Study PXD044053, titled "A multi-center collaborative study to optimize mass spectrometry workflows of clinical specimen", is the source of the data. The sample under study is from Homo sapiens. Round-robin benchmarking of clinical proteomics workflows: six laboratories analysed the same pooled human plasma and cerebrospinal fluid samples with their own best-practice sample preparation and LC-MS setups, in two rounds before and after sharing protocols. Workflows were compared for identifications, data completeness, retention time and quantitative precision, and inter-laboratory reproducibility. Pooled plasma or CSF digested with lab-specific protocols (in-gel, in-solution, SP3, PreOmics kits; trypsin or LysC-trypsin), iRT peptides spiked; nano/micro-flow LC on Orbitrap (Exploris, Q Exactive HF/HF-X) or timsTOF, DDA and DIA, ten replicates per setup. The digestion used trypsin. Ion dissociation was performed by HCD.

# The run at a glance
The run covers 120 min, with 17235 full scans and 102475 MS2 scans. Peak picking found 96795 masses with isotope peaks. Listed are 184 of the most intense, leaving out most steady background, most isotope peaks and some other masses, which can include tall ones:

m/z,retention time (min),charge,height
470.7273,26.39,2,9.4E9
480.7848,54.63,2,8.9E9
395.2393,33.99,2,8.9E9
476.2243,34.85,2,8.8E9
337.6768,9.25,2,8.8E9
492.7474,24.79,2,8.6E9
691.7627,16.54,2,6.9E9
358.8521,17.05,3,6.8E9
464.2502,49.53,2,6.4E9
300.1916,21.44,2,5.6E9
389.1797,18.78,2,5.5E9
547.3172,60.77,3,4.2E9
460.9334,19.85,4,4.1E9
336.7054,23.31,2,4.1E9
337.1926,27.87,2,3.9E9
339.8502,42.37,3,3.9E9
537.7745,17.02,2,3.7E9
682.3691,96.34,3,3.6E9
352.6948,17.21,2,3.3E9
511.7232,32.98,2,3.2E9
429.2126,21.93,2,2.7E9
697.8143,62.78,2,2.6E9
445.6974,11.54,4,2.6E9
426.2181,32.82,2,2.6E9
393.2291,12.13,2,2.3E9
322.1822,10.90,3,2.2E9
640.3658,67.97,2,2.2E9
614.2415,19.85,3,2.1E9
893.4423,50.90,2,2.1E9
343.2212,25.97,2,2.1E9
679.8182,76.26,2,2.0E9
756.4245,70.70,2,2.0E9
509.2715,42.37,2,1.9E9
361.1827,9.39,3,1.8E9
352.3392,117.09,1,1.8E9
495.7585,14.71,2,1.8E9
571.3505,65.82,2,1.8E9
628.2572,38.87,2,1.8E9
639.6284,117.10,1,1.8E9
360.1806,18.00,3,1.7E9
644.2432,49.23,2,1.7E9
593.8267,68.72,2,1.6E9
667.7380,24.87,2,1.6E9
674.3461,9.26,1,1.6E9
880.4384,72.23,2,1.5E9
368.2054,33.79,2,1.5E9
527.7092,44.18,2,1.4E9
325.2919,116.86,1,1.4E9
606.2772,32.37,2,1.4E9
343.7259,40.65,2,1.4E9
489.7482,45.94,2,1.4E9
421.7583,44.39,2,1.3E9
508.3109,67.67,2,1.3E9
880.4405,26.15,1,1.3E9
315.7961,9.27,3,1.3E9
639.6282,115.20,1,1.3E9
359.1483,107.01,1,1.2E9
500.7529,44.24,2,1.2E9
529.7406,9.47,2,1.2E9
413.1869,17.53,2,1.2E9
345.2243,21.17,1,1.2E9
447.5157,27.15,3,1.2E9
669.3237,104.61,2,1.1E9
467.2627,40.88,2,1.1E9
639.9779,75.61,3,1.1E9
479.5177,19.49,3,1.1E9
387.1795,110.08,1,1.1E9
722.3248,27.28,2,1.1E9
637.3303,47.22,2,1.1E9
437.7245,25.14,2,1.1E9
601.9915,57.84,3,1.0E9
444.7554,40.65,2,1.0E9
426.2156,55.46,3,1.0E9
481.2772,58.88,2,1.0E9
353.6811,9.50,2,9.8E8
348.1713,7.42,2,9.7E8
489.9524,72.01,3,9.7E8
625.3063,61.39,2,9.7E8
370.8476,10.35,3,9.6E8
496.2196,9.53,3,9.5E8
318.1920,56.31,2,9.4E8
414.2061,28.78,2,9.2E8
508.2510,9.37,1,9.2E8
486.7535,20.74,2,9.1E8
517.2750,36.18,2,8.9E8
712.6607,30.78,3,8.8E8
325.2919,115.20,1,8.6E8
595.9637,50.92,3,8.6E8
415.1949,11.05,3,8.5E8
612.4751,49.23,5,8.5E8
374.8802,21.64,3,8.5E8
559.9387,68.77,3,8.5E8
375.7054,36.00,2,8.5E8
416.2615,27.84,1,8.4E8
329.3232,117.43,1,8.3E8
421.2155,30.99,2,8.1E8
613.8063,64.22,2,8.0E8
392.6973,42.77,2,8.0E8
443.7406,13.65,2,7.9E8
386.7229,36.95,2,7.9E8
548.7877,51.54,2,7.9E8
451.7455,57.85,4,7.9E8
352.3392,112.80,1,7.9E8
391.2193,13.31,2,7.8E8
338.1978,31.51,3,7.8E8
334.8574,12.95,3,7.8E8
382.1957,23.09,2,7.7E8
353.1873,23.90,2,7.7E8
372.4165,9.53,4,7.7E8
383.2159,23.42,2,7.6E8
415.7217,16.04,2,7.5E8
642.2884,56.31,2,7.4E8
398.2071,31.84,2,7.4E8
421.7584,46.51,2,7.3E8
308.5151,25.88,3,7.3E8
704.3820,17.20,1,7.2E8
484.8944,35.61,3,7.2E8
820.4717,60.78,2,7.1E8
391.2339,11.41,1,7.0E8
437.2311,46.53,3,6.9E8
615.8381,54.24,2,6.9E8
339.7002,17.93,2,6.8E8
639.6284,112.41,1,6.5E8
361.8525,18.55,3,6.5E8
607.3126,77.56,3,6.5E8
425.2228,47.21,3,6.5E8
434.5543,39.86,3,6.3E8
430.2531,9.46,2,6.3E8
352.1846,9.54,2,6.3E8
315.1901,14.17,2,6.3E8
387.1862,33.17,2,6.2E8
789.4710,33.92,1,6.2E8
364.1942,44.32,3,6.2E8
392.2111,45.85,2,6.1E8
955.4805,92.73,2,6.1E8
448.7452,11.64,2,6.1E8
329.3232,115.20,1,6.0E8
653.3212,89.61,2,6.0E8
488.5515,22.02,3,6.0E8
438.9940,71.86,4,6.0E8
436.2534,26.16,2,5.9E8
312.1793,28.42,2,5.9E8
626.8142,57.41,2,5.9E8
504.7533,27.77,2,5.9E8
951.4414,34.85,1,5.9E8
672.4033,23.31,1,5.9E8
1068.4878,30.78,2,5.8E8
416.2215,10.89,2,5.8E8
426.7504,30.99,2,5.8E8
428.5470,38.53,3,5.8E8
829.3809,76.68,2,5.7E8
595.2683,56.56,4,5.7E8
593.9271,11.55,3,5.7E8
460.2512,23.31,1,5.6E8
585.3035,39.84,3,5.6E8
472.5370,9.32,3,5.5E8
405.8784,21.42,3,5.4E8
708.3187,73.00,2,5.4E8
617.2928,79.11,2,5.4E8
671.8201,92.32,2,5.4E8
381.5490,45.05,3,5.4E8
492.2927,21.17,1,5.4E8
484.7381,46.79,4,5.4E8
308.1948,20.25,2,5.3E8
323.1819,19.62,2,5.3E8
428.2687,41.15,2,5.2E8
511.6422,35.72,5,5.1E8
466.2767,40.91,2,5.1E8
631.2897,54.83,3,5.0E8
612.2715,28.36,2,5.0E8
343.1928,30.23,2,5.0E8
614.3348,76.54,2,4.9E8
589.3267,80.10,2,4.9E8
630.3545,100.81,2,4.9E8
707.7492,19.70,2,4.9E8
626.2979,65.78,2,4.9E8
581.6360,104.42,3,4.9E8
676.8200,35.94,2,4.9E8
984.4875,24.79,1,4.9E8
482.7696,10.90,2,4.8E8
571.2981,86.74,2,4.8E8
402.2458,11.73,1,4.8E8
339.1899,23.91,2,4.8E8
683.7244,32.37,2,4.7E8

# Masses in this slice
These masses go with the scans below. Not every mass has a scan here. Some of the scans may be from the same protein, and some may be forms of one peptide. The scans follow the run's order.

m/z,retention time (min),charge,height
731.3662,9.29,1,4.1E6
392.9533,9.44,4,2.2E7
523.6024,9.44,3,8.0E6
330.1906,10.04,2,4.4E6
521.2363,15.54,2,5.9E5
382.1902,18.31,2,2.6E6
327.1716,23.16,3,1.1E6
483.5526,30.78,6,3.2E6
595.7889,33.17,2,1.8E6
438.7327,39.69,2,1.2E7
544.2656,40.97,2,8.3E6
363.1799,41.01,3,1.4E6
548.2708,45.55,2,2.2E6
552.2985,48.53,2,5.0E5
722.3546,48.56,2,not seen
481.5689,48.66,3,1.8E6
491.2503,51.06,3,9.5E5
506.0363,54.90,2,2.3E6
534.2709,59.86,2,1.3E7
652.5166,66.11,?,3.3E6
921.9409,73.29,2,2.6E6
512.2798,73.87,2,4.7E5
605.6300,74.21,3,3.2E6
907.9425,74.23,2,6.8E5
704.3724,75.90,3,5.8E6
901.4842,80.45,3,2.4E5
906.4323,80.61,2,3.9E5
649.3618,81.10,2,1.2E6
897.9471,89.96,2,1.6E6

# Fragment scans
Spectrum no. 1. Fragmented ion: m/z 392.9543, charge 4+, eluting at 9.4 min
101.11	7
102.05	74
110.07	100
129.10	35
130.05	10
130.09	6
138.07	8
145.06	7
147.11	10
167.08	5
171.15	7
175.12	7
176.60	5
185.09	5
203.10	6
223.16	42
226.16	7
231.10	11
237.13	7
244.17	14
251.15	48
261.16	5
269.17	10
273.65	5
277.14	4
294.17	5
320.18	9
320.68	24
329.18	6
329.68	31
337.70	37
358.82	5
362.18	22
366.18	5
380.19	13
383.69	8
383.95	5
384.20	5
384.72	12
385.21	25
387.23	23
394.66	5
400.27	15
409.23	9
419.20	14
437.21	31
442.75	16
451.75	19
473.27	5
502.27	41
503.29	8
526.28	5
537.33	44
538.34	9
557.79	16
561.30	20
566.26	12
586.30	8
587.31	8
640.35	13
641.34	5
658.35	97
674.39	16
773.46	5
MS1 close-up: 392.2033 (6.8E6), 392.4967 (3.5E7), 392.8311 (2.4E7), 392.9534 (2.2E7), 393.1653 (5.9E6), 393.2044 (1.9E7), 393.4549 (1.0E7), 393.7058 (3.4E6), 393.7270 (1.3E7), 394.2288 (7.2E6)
Assignment: HIEGETEVHHRPK, probability 0.99
Source protein: Cadherin-18 (CDH18, Q13634)
Peak assignments: y1 147.11; y2 244.17; y3 400.27; y4 537.33; y4^2 269.17; y5 674.39; y5^2 337.70; y6 773.46; y6^2 387.23; y7^2 451.75; y8^2 502.27; b2 251.15; b3 380.19; b4 437.21; b5 566.26; y1-H2O 129.10; y1-NH3 130.09; y2-H2O 226.16; y5-NH3^2 329.18; y7-H2O^2 442.75; y9-H2O^2 557.79; y10-H2O^2 586.30; b3-H2O 362.18; b4-H2O 419.20; a2 223.16; internal-ET-CO 203.10; internal-ET 231.10; internal-VH 237.13; internal-HR 294.17; imm. K 101.11; imm. E 102.05; imm. H 110.07

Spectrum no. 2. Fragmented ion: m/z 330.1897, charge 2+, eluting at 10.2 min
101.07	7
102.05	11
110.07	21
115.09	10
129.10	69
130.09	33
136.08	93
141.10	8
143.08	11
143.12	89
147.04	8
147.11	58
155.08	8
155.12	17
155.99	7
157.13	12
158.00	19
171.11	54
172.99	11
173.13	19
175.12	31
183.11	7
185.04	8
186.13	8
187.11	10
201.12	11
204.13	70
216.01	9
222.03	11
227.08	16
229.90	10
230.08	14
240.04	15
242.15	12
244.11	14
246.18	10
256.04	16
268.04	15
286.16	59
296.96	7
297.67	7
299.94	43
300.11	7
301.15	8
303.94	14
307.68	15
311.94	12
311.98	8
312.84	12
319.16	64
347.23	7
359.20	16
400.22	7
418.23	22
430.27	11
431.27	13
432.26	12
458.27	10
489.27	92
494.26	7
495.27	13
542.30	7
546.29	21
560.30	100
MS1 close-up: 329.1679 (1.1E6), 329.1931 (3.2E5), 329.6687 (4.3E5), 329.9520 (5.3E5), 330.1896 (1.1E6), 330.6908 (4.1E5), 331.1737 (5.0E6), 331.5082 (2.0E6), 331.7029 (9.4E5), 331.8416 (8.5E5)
Assignment: VAAVN(+0.98)GK, probability 0.99
Source protein: Neural cell adhesion molecule 2 (NCAM2, O15394)
Peak assignments: y1 147.11; y2 204.13; y3 319.16; y4 418.23; y5 489.27; y6 560.30; b2 171.11; b3 242.15; y1-H2O 129.10; y1-NH3 130.09; y2-H2O 186.13; y2-NH3 187.11; y3-H2O 301.15; a2 143.12; internal-AA-CO 115.09; internal-AA 143.08

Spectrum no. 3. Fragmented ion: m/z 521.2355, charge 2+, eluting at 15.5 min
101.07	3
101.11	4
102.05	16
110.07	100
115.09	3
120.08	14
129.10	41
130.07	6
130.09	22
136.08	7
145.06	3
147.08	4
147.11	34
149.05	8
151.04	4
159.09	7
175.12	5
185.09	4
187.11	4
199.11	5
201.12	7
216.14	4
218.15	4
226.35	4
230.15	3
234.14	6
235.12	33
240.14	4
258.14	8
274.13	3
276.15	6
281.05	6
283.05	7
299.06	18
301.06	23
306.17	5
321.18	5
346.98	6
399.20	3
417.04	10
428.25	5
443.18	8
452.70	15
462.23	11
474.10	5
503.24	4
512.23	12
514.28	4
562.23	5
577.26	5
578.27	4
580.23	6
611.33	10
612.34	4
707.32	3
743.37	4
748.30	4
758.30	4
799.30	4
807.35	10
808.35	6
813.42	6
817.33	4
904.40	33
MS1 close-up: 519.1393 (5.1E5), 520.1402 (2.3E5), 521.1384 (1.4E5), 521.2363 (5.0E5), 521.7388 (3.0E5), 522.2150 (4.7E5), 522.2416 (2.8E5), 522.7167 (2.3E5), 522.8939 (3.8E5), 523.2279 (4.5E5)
Assignment: HPTEDWEK, probability 0.99
Source protein: Neurocan core protein (NCAN, O14594)
Peak assignments: y1 147.11; y2 276.15; y3 462.23; y4 577.26; y6 807.35; y7 904.40; y7^2 452.70; b2 235.12; b5 580.23; y1-H2O 129.10; y1-NH3 130.09; y2-H2O 258.14; b5-H2O 562.23; b6-H2O 748.30; p-H2O^2 512.23; internal-PT 199.11; internal-PTED 443.18; internal-PTEDWE 758.30; imm. K 101.11; imm. E 102.05; imm. H 110.07; imm. W 159.09

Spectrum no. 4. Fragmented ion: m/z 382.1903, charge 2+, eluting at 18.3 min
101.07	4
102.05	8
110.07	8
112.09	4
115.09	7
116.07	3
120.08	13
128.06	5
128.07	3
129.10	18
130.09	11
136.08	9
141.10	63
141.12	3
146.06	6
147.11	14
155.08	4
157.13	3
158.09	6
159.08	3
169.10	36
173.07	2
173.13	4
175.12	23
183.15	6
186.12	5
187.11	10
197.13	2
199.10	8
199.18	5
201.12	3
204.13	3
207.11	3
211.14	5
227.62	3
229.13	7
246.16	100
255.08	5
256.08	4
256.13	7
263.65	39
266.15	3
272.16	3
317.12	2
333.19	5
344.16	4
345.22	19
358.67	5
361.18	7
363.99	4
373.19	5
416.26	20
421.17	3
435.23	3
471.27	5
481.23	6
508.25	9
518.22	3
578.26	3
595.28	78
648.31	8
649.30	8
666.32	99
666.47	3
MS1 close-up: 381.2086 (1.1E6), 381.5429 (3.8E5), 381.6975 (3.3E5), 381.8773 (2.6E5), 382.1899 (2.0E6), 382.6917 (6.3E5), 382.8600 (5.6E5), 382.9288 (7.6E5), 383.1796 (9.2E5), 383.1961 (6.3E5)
Assignment: PASFDAR, probability 0.99
Source protein: Cathepsin B (CTSB, P07858)
Peak assignments: y1 175.12; y2 246.16; y3 361.18; y4 508.25; y5 595.28; y6 666.32; b2 169.10; b3 256.13; b5 518.22; y1-NH3 158.09; y2-NH3 229.13; y3-NH3 344.16; y5-NH3 578.26; y6-H2O 648.31; a2 141.10; p-H2O^2 373.19; internal-AS 159.08; internal-ASFD 421.17; imm. R-NH3 112.09; imm. F 120.08

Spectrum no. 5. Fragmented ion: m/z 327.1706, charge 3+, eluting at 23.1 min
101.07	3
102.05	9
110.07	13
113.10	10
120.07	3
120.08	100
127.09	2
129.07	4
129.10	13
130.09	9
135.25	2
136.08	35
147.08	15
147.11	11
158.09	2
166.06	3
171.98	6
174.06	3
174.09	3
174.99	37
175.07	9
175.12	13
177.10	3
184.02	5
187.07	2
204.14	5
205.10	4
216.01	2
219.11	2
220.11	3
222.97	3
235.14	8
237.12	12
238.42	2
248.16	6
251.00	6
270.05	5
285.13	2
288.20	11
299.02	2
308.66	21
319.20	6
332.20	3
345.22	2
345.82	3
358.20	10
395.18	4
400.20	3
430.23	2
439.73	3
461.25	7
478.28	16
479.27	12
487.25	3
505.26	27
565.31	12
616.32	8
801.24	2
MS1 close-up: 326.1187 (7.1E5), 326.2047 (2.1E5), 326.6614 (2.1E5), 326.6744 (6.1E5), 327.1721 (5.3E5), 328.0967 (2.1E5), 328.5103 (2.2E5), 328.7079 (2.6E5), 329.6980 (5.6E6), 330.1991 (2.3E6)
Assignment: TYVHFQGK, probability 0.99
Source protein: Angiotensinogen (AGT, P01019)
Peak assignments: y1 147.11; y2 204.14; y3 332.20; y4 479.27; y5 616.32; y5^2 308.66; y6^2 358.20; y7^2 439.73; y1-H2O 129.10; y1-NH3 130.09; y4-H2O 461.25; a2 237.12; internal-HF 285.13; internal-YVH 400.20; imm. Q 101.07; imm. H 110.07; imm. F 120.08; imm. Y 136.08

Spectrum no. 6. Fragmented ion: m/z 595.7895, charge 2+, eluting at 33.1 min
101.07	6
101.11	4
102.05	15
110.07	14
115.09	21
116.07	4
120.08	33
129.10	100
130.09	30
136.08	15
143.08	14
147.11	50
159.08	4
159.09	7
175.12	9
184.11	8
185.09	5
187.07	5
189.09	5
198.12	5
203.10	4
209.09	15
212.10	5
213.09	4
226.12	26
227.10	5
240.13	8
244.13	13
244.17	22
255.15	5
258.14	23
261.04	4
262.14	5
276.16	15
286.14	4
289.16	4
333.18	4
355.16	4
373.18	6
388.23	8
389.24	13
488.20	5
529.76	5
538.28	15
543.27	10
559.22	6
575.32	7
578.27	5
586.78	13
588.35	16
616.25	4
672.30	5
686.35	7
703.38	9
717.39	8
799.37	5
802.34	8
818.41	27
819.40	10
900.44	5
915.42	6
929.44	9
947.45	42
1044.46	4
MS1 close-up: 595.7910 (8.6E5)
Assignment: DKEDQWLEK, probability 0.99
Source protein: Neural cell adhesion molecule 2 (NCAM2, O15394)
Peak assignments: y1 147.11; y2 276.16; y3 389.24; y4 575.32; y5 703.38; y6 818.41; y7 947.45; y8^2 538.28; b2 244.13; b3 373.18; b4 488.20; b5 616.25; b6 802.34; b7 915.42; b8 1044.46; y1-H2O 129.10; y1-NH3 130.09; y2-H2O 258.14; y5-NH3 686.35; y7-H2O 929.44; y8-NH3^2 529.76; b2-H2O 226.12; b2-NH3 227.10; b3-H2O 355.16; p-H2O^2 586.78; internal-EDQW 559.22; imm. Q 101.07; imm. K 101.11; imm. E 102.05; imm. W 159.09

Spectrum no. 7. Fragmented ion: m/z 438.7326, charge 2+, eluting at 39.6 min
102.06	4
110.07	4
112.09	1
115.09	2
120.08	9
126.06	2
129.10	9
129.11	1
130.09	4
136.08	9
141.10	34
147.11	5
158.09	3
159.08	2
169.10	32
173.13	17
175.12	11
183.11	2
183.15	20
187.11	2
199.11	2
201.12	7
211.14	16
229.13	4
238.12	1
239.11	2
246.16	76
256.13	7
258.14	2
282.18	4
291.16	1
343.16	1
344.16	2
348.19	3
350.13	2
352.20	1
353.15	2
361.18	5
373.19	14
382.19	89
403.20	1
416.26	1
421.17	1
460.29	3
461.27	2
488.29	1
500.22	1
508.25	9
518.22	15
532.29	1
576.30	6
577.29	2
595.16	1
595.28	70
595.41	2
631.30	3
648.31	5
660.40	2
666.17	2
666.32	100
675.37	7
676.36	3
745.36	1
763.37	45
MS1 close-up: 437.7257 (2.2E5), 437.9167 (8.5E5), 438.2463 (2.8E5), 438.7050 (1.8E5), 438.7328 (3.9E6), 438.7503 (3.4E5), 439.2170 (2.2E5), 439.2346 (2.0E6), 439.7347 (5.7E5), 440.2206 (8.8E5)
Compared with scan 4, the neutral mass is about 113.08 Da heavier. Shared peaks include scan 4's y1, y2, y3, y4, y5 and y6. Moved by the same mass: that scan's b2 to 282.18 (b3 here), b5 to 631.30 (b6 here).
Assignment: LPASFDAR, probability 0.99
Source protein: Cathepsin B (CTSB, P07858)
Peak assignments: y1 175.12; y2 246.16; y3 361.18; y4 508.25; y5 595.28; y6 666.32; y7 763.37; y7^2 382.19; b2 211.14; b3 282.18; b6 631.30; y1-NH3 158.09; y2-NH3 229.13; y3-NH3 344.16; y6-H2O 648.31; y7-H2O 745.36; y7-H2O^2 373.19; a2 183.15; internal-PA-CO 141.10; internal-AS 159.08; internal-PA 169.10; internal-PAS-H2O 238.12; internal-PAS 256.13; internal-SFD 350.13; internal-PASF 403.20; internal-ASFD 421.17; internal-PASFD 518.22; imm. R-NH3 112.09; imm. F 120.08; imm. R 129.11

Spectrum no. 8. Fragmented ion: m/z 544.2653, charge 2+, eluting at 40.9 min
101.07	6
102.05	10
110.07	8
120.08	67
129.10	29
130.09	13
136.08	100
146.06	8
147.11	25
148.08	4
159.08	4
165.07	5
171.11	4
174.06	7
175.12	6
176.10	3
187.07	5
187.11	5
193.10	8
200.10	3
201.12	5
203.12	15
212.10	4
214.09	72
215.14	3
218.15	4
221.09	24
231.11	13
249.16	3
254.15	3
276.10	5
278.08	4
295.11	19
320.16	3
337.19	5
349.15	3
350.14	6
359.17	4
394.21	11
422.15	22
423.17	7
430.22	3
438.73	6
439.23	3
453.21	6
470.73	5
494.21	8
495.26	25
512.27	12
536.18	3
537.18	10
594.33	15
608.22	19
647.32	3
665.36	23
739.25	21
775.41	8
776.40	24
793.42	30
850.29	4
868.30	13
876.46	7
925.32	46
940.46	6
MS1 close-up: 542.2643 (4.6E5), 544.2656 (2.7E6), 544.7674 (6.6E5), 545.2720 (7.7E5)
Assignment: FM(+15.99)QAVTGW(+3.99)K, probability 0.90
Source protein: Angiotensinogen (AGT, P01019)
Peak assignments: y1 147.11; y2 337.19; y3 394.21; y4 495.26; y5 594.33; y6 665.36; y7 793.42; y8 940.46; y8^2 470.73; b2 295.11; b3 423.17; b4 494.21; y1-H2O 129.10; y1-NH3 130.09; y2-NH3 320.16; y7-H2O 775.41; y7-NH3 776.40; y8-CH4SO 876.46; y8-CH4SO^2 438.73; b2-CH4SO 231.11; b3-CH4SO 359.17; p-CH4SO^2 512.27; internal-TGW(+3.99) 349.15; imm. Q 101.07; imm. F 120.08

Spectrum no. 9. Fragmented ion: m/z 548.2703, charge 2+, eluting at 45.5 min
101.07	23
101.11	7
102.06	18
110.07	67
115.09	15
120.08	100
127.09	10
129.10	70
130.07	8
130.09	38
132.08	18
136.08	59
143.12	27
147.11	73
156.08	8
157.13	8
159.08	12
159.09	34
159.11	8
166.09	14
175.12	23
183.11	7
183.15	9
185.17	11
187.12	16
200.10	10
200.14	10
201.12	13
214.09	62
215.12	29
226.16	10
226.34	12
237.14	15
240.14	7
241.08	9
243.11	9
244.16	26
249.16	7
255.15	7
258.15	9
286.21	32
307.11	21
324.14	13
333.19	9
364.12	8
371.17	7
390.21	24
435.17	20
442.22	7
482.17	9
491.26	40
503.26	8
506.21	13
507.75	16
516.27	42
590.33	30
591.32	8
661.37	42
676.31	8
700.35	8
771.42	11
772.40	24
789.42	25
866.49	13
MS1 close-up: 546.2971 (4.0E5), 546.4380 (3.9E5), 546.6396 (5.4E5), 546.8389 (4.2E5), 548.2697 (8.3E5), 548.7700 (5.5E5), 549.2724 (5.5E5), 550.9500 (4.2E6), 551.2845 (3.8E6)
Assignment: (+27.99)-FMQAVTGWK, probability 0.85
Source protein: Angiotensinogen (AGT, P01019)
Peak assignments: y1 147.11; y2 333.19; y3 390.21; y4 491.26; y5 590.33; y6 661.37; y7 789.42; b2 307.11; b3 435.17; b4 506.21; y1-H2O 129.10; y1-NH3 130.09; y7-H2O 771.42; y7-NH3 772.40; internal-VTG-H2O 240.14; internal-VTG 258.15; imm. Q 101.07; imm. K 101.11; imm. F 120.08; imm. W 159.09

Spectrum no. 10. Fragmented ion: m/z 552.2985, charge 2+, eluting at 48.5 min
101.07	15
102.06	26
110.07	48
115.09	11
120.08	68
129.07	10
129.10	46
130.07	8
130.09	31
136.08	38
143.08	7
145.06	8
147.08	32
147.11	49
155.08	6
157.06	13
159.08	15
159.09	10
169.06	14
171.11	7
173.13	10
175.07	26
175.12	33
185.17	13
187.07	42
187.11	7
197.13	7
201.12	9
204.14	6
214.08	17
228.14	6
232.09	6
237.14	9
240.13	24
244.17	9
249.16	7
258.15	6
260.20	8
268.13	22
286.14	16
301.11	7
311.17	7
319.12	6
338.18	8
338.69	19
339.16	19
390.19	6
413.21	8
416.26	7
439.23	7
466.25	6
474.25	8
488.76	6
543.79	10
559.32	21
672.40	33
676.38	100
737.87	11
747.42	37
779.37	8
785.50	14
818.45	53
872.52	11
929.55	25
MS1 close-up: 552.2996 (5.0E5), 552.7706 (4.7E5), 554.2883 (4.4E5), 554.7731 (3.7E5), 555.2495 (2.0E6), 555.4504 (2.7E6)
Assignment: EGVAAPLQYR, probability 0.99
Source protein: Osteoclast-associated immunoglobulin-like receptor (OSCAR, Q8IYS5)
Peak assignments: y1 175.12; y2 338.18; y5 676.38; y5^2 338.69; y6 747.42; y7 818.45; b2 187.07; b3 286.14; b2-H2O 169.06; b3-H2O 268.13; b4-H2O 339.16; a1 102.06; a2 159.08; a3 258.15; internal-GVA 228.14; internal-AAP 240.13; imm. Q 101.07; imm. Y 136.08
Likely also present: SSGSLLNNAIK (2+), giving y1 147.11; b2 175.07; b3 232.09; y2 260.20; b4 319.12; y5 559.32; y6 672.40; y8 872.52; y9 929.55

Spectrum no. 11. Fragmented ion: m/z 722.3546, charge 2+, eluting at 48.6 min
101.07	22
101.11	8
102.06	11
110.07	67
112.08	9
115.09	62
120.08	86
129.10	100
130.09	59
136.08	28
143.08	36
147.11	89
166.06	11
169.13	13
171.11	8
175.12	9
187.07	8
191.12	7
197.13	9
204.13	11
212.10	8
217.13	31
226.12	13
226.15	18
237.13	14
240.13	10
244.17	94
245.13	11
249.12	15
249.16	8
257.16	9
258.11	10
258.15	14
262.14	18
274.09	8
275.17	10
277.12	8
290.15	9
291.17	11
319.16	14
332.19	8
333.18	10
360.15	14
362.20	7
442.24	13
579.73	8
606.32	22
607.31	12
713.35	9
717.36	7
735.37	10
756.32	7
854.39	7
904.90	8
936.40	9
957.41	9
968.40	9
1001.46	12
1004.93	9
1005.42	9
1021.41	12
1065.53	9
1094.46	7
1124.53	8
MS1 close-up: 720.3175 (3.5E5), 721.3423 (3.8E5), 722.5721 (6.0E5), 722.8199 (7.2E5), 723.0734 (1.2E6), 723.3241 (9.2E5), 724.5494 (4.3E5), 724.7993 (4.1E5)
Assignment: RAVDGFTFTEGDK as its M+1 isotope, probability 0.55
Source protein: Neural cell adhesion molecule 2 (NCAM2, O15394), if the peptide is right
Peak assignments: y1 147.11; y2 262.14; y3 319.16; y9 1001.46; b4 442.24; b10 1124.53; y1-H2O 129.10; y1-NH3 130.09; p-NH3^2 713.35; imm. K 101.11; imm. E 102.06; imm. F 120.08

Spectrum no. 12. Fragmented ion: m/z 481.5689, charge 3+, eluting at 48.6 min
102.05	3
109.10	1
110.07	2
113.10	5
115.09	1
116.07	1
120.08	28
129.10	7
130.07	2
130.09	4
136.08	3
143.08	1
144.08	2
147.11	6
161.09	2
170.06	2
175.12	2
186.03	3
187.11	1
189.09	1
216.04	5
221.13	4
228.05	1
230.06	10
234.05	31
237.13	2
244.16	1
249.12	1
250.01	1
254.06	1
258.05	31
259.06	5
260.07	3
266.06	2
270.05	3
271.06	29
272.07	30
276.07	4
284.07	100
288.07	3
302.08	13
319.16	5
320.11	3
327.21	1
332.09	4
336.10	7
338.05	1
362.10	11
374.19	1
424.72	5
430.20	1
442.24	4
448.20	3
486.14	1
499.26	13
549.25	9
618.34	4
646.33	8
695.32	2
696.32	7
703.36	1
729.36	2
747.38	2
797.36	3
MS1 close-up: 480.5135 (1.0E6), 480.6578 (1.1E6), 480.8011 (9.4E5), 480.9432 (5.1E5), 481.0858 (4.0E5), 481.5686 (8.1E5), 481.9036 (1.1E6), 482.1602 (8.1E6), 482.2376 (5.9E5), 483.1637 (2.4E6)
Assignment: RAVDGFTFTEGDK, probability 0.99
Source protein: Neural cell adhesion molecule 2 (NCAM2, O15394)
Peak assignments: y1 147.11; y3 319.16; y4 448.20; y5 549.25; y6 696.32; y7 797.36; b3 327.21; b4 442.24; b5 499.26; b6 646.33; b7 747.38; b7^2 374.19; y1-H2O 129.10; y1-NH3 130.09; y4-H2O 430.20; b7-H2O 729.36; a6 618.34; imm. E 102.05; imm. F 120.08

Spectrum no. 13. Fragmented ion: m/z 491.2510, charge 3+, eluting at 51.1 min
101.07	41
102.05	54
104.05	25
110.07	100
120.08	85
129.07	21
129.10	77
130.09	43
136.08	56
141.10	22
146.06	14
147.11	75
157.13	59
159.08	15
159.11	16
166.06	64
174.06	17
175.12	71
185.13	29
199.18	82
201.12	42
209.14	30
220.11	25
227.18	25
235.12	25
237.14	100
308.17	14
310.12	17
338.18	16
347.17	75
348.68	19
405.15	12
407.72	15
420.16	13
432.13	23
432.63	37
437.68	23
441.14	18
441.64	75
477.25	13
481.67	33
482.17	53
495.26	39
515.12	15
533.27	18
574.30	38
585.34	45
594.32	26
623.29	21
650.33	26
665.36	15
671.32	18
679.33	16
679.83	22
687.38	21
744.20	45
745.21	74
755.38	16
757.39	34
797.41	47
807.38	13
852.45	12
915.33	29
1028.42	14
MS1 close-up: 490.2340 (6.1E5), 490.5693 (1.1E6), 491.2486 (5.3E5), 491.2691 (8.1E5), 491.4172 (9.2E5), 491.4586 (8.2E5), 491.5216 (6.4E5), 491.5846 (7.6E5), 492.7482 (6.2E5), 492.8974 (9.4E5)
Relative to scan 8, this peptide measures about 384.22 Da heavier. The peaks in common include that scan's y1, y4, y5 and y6. Shifted by that mass: that scan's b2 to 679.33 (b5 here), b3 to 807.38 (b6 here).
Assignment: IDRFM(+15.99)QAVTGW(+3.99)K, probability 0.85
Source protein: Angiotensinogen (AGT, P01019)
Peak assignments: y1 147.11; y4 495.26; y5 594.32; y6 665.36; y11^2 679.83; b5 679.33; b6 807.38; y1-H2O 129.10; y1-NH3 130.09; y4-H2O 477.25; y11-NH3^2 671.32; a2 201.12; imm. Q 101.07; imm. M 104.05; imm. F 120.08

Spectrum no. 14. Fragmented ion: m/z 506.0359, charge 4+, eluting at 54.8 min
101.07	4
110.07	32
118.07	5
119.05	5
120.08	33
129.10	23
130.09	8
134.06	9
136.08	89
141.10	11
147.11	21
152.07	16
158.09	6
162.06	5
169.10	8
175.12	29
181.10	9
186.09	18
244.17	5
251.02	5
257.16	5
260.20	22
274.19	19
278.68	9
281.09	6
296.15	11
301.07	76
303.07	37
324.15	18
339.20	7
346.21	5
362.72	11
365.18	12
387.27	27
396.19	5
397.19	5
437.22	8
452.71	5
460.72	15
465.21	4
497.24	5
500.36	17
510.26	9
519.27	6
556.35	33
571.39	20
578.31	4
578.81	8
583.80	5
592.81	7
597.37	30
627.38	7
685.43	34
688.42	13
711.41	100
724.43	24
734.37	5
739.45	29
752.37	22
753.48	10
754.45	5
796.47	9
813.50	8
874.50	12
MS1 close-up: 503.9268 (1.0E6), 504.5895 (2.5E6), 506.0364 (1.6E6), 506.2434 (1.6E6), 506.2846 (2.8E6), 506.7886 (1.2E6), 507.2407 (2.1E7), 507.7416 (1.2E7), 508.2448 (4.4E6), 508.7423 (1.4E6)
Assignment: ANAGK(+57.02)PKDPTFIPAPIQAK, probability 0.20 / ANAGKPK(+57.02)DPTFIPAPIQAK, probability 0.15
The peaks do not settle the modification site.
Source protein: Angiotensinogen (AGT, P01019), if the peptide is right
Peak assignments for the first candidate: y1 147.11; y3 346.21; y5 556.35; y5^2 278.68; y6 627.38; y7 724.43; y7^2 362.72; b2 186.09; b10^2 519.27; b11^2 592.81; y1-H2O 129.10; y1-NH3 130.09; b6-H2O 578.31; b10-H2O^2 510.26; b11-H2O^2 583.80; a2 158.09; internal-PIQ 339.20; imm. Q 101.07; imm. F 120.08

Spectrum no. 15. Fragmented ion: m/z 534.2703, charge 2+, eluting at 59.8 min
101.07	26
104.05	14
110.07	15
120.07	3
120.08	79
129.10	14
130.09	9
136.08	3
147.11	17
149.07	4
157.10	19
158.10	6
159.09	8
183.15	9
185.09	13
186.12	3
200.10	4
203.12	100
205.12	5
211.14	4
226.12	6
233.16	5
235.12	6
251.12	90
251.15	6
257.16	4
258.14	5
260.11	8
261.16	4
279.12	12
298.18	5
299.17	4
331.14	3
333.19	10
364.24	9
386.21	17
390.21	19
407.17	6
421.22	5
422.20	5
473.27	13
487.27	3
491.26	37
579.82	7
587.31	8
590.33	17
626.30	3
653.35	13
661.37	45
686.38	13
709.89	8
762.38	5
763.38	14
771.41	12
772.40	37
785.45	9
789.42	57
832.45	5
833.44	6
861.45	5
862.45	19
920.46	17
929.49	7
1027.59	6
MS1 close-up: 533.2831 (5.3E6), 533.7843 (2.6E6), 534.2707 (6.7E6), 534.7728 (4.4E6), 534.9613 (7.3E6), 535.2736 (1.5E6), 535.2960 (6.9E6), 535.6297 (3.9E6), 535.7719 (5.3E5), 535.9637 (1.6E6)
Against scan 9, this peptide measures about 28.00 Da lighter. The peaks in common include scan 9's y1, y2, y3, y4, y5, y6 and y7. Moved by the same mass: that scan's b2 to 279.12, b3 to 407.17.
Assignment: FMQAVTGWK, probability 0.99
Source protein: Angiotensinogen (AGT, P01019)
Peak assignments: y1 147.11; y2 333.19; y3 390.21; y4 491.26; y5 590.33; y6 661.37; y7 789.42; y8 920.46; b2 279.12; b3 407.17; y1-H2O 129.10; y1-NH3 130.09; y7-H2O 771.41; y7-NH3 772.40; y7-H2O^2 386.21; a2 251.12; internal-QA 200.10; internal-VTG 258.14; internal-MQ 260.11; internal-QAV 299.17; internal-MQA 331.14; imm. Q 101.07; imm. M 104.05; imm. F 120.08; imm. W 159.09

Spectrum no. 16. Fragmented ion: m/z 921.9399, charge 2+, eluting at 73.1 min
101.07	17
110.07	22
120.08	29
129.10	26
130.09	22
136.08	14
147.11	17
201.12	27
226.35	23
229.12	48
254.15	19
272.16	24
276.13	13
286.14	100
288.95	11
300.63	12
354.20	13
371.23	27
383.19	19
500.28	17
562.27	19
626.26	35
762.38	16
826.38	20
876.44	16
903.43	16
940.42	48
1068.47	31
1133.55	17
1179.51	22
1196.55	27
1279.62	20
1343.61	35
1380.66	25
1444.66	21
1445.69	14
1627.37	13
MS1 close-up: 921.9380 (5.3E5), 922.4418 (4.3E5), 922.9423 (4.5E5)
Assignment: VEGLTFQQNSLNW(+31.99)M(+15.99)K, probability 0.90
Source protein: Angiotensinogen (AGT, P01019)
Peak assignments: y1 147.11; y4 626.26; y6 826.38; y7 940.42; y8 1068.47; y9 1196.55; y10 1343.61; y11 1444.66; b2 229.12; b3 286.14; b5 500.28; y1-H2O 129.10; y1-NH3 130.09; y4-CH4SO 562.27; y6-CH4SO 762.38; y9-NH3 1179.51; y11-CH4SO 1380.66; a2 201.12; internal-GLT-H2O 254.15; internal-GLT 272.16; internal-FQ 276.13; imm. Q 101.07; imm. F 120.08

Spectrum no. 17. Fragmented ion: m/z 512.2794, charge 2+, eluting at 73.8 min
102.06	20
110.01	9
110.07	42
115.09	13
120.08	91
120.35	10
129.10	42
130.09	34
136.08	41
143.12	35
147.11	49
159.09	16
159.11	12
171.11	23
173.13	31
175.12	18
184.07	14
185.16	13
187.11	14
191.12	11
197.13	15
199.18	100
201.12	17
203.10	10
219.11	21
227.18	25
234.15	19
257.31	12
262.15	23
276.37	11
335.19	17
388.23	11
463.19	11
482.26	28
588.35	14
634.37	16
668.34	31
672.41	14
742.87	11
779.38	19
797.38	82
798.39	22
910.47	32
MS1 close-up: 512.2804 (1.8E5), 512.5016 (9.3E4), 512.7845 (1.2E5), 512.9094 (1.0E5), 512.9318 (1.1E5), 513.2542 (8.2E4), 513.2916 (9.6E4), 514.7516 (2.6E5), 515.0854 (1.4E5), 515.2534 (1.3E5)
Assignment: IIEWFTSK, probability 0.99
Source protein: Ectonucleotide pyrophosphatase/phosphodiesterase family member 5 (ENPP5, Q9UJA9)
Peak assignments: y1 147.11; y2 234.15; y3 335.19; y4 482.26; y5 668.34; y6 797.38; y7 910.47; b2 227.18; y1-H2O 129.10; y1-NH3 130.09; y6-H2O 779.38; a2 199.18; internal-EWF 463.19; imm. E 102.06; imm. F 120.08; imm. W 159.09

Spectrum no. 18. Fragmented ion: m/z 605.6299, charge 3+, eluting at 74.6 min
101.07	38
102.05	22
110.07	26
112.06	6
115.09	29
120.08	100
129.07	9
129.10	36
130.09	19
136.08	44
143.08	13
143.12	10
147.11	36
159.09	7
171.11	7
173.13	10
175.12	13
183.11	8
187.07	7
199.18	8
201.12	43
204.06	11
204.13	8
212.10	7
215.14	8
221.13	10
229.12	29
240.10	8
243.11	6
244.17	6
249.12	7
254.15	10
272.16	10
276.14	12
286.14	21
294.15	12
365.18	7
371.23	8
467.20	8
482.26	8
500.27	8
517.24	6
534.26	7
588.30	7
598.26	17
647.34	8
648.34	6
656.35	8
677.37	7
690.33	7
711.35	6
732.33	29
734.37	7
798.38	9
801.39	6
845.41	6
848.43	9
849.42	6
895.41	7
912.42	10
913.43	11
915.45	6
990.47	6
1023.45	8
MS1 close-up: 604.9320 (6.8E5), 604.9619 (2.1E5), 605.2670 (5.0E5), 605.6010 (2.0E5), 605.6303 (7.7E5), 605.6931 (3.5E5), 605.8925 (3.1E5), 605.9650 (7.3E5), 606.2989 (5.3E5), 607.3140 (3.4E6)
Against scan 16, the neutral mass is about 28.00 Da lighter. Shared peaks include that scan's b2, b3, b5 and y1. Moved by the same mass: scan 16's y4 to 598.26, y6 to 798.38, y7 to 912.42.
Assignment: VEGLTFQQNSLNW(+3.99)M(+15.99)K, probability 0.90
Source protein: Angiotensinogen (AGT, P01019)
Peak assignments: y1 147.11; y2 294.15; y4 598.26; y5 711.35; y6 798.38; y7 912.42; b2 229.12; b3 286.14; b5 500.27; b6 647.34; y1-H2O 129.10; y1-NH3 130.09; y2-H2O 276.14; y3-NH3 467.20; y7-CH4SO 848.43; y7-NH3 895.41; y8-NH3 1023.45; b5-H2O 482.26; a2 201.12; internal-GLT-H2O 254.15; internal-GLT 272.16; imm. Q 101.07; imm. E 102.05; imm. F 120.08; imm. W 159.09; y7+i 913.43

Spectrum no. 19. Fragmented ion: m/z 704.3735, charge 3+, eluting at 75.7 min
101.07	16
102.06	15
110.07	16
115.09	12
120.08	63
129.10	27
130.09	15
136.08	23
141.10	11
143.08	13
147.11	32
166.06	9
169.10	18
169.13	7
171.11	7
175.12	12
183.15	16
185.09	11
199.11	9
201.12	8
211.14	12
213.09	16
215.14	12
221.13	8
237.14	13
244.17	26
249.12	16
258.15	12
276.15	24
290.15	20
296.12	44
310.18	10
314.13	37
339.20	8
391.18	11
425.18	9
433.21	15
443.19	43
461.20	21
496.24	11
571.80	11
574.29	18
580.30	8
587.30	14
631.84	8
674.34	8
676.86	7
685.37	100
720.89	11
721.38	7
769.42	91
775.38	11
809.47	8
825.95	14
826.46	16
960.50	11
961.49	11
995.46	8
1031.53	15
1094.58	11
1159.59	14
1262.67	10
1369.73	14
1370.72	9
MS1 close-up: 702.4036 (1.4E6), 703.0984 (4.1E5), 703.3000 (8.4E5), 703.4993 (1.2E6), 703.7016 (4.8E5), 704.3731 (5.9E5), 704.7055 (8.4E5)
Assignment: DPTFIPAPIQAK(+57.02)TSPVDEK, probability 0.90
Source protein: Angiotensinogen (AGT, P01019)
Peak assignments: y1 147.11; y2 276.15; y3 391.18; y5 587.30; y6 674.34; y7 775.38; y8 960.50; y9 1031.53; y10 1159.59; y10^2 580.30; y12 1369.73; y12^2 685.37; y13^2 720.89; y14^2 769.42; y15^2 825.95; b2 213.09; b3 314.13; b4 461.20; b5 574.29; y1-H2O 129.10; y1-NH3 130.09; y2-H2O 258.15; y10-NH3^2 571.80; y12-NH3^2 676.86; b3-H2O 296.12; b4-H2O 443.19; a2 185.09; a4 433.21; internal-PA-CO 141.10; internal-PA 169.10; internal-PT-CO 171.11; internal-IP-CO 183.15; internal-PT 199.11; internal-IP 211.14; internal-TF-CO 221.13; internal-TF 249.12; internal-PIQ 339.20; imm. Q 101.07; imm. E 102.06; imm. F 120.08; y15^2+i 826.46

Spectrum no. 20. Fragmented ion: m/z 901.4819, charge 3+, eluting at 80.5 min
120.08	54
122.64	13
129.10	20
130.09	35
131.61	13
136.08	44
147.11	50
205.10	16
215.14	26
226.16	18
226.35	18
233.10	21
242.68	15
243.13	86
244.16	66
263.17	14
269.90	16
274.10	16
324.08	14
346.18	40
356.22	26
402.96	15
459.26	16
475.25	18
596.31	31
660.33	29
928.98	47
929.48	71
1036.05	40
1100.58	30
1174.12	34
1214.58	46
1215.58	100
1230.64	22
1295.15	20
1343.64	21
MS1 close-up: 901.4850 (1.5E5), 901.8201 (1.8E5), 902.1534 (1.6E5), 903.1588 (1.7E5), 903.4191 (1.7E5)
Assignment: IEIFQTLPVREPSPPSIHGQPSSGK as its M+1 isotope, probability 0.45 / IEIFQ(+0.98)TLPVREPSPPSIHGQPSSGK, probability 0.45
Deamidation and a 13C precursor both add about 1 Da.
Source protein: Neural cell adhesion molecule 2 (NCAM2, O15394)
Peak assignments for the first candidate: y1 147.11; y5 475.25; y7 660.33; y12^2 596.31; y18^2 928.98; y20^2 1036.05; b2 243.13; b3 356.22; y1-H2O 129.10; y1-NH3 130.09; a2 215.14; imm. F 120.08; y18^2+i 929.48

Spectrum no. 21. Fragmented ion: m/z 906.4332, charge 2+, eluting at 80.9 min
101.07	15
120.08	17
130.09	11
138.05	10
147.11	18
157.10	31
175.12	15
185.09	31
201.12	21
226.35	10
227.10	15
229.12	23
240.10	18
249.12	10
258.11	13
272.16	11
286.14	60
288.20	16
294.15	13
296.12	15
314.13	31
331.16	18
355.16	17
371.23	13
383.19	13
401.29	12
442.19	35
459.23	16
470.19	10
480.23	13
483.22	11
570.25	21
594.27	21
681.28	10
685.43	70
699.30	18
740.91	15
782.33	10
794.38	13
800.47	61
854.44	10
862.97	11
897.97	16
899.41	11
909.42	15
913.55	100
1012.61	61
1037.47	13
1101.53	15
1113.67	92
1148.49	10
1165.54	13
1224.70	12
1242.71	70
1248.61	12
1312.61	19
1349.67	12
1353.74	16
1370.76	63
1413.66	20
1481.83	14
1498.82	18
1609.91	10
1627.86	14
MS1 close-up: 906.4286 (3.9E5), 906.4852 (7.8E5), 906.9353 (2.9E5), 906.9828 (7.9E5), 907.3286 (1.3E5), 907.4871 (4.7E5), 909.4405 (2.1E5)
Against scan 18, the neutral mass is about 3.02 Da lighter. The peaks in common include that scan's b2, b3, y1 and y2. Shifted by that mass: that scan's y7 to 909.42.
Assignment: VEGLTFQQN(+0.98)SLNWM(+15.99)K, probability 0.95
Source protein: Angiotensinogen (AGT, P01019)
Peak assignments: y1 147.11; y2 294.15; y3 480.23; y4 594.27; y6 794.38; y7 909.42; y8 1037.47; y9 1165.54; y10 1312.61; y11 1413.66; b2 229.12; b3 286.14; y1-NH3 130.09; y9-CH4SO 1101.53; y9-NH3 1148.49; y10-CH4SO 1248.61; a2 201.12; internal-GLT 272.16; imm. Q 101.07; imm. F 120.08

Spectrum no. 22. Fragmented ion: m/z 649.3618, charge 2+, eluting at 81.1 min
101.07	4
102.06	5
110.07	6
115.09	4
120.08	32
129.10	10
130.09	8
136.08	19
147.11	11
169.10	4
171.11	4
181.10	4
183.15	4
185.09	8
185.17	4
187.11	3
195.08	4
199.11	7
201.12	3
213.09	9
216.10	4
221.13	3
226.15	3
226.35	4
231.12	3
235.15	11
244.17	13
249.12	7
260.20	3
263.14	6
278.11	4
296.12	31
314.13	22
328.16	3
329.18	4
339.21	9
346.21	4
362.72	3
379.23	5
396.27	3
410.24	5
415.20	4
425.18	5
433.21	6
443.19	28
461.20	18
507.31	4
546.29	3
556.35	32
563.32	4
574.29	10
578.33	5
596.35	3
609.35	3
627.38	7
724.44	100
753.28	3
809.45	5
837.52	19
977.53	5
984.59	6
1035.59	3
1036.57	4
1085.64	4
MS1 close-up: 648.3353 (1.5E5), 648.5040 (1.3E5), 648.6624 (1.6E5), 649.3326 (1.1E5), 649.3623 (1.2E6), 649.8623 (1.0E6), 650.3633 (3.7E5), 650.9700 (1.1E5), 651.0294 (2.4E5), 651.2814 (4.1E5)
Compared with scan 19, this peptide measures about 813.39 Da lighter. The peaks in common include that scan's b2, b3, b4, b5 and y1. Shifted by that mass, divided by the ion's charge: scan 19's y12 to 556.35 (y5 here), y14^2 to 362.72 (y7^2 here).
Assignment: DPTFIPAPIQAK, probability 0.99
Source protein: Angiotensinogen (AGT, P01019)
Peak assignments: y1 147.11; y3 346.21; y5 556.35; y6 627.38; y7 724.44; y7^2 362.72; y8 837.52; y9 984.59; y10 1085.64; b2 213.09; b3 314.13; b4 461.20; b5 574.29; y1-H2O 129.10; y1-NH3 130.09; y2-NH3 201.12; y3-NH3 329.18; b2-H2O 195.08; b3-H2O 296.12; b4-H2O 443.19; a2 185.09; a4 433.21; a5 546.29; internal-PA 169.10; internal-PT-CO 171.11; internal-PT-H2O 181.10; internal-PT 199.11; internal-TF-CO 221.13; internal-TF 249.12; internal-IPAP 379.23; internal-APIQ 410.24; internal-PAPIQA 578.33; imm. Q 101.07; imm. F 120.08

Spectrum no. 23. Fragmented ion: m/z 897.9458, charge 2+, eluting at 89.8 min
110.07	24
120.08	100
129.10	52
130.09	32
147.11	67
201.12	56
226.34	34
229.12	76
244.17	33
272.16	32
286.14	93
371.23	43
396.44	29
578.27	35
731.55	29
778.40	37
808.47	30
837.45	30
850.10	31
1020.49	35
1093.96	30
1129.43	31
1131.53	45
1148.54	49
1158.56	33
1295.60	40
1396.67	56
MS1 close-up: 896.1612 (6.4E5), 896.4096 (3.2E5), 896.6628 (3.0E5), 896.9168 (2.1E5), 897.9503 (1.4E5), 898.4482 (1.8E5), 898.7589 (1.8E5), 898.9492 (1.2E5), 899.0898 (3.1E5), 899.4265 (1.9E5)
Compared with scan 21, the neutral mass is about 16.97 Da lighter. Shared peaks include scan 21's b2, b3 and y1. Shifted by that mass: scan 21's y8 to 1020.49, y9 to 1148.54, y11 to 1396.67.
Assignment: VEGLTFQQNSLNWMK, probability 0.99
Source protein: Angiotensinogen (AGT, P01019)
Peak assignments: y1 147.11; y4 578.27; y6 778.40; y8 1020.49; y9 1148.54; y10 1295.60; y11 1396.67; b2 229.12; b3 286.14; y1-H2O 129.10; y1-NH3 130.09; y9-NH3 1131.53; a2 201.12; internal-GLT 272.16; imm. F 120.08

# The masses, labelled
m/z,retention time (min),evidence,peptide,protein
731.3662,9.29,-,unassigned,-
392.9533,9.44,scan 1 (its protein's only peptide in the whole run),HIEGETEVHHRPK,CDH18 (rests on one peptide)
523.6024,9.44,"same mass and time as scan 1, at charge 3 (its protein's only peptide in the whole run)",HIEGETEVHHRPK,CDH18 (rests on one peptide)
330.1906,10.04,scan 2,VAAVN(+0.98)GK,NCAM2
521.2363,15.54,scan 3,HPTEDWEK,NCAN
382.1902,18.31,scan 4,PASFDAR,CTSB
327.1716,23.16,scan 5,TYVHFQGK,AGT
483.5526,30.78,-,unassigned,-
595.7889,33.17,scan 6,DKEDQWLEK,NCAM2
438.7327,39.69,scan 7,LPASFDAR,CTSB
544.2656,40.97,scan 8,FM(+15.99)QAVTGW(+3.99)K,AGT
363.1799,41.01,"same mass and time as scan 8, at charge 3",FM(+15.99)QAVTGW(+3.99)K,AGT
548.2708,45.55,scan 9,(+27.99)-FMQAVTGWK,AGT
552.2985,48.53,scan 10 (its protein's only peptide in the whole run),EGVAAPLQYR,OSCAR (rests on one peptide)
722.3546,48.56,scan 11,RAVDGFTFTEGDK as its M+1 isotope (uncertain),"NCAM2, if the peptide is right"
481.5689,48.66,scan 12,RAVDGFTFTEGDK,NCAM2
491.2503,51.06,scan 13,IDRFM(+15.99)QAVTGW(+3.99)K,AGT
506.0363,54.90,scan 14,ANAGK(+57.02)PKDPTFIPAPIQAK (only a guess),"AGT, if the peptide is right"
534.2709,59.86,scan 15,FMQAVTGWK,AGT
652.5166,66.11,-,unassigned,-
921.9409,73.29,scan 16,VEGLTFQQNSLNW(+31.99)M(+15.99)K,AGT
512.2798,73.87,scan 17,IIEWFTSK,ENPP5
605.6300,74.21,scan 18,VEGLTFQQNSLNW(+3.99)M(+15.99)K,AGT
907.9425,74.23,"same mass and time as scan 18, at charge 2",VEGLTFQQNSLNW(+3.99)M(+15.99)K,AGT
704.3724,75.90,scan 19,DPTFIPAPIQAK(+57.02)TSPVDEK,AGT
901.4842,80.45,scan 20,IEIFQTLPVREPSPPSIHGQPSSGK as its M+1 isotope (uncertain),NCAM2
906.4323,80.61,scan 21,VEGLTFQQN(+0.98)SLNWM(+15.99)K,AGT
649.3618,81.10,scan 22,DPTFIPAPIQAK,AGT
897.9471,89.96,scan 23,VEGLTFQQNSLNWMK,AGT

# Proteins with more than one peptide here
- Scans 2, 6, 12 and 20: 4 peptides of Neural cell adhesion molecule 2 (NCAM2, O15394). These scans cover residues 336-348, 569-575, 583-607 and 634-642 of its 837 residues. Scan 11 may belong here too.
- Scans 4 and 7: 2 peptides of Cathepsin B (CTSB, P07858). These scans cover residues 80-87 of its 339 residues.
- Scans 5, 8, 9, 13, 15, 16, 18, 19, 21, 22 and 23: 6 peptides of Angiotensinogen (AGT, P01019). These scans cover residues 55-73, 242-253, 271-278 and 347-361 of its 476 residues. Scan 14 may belong here too.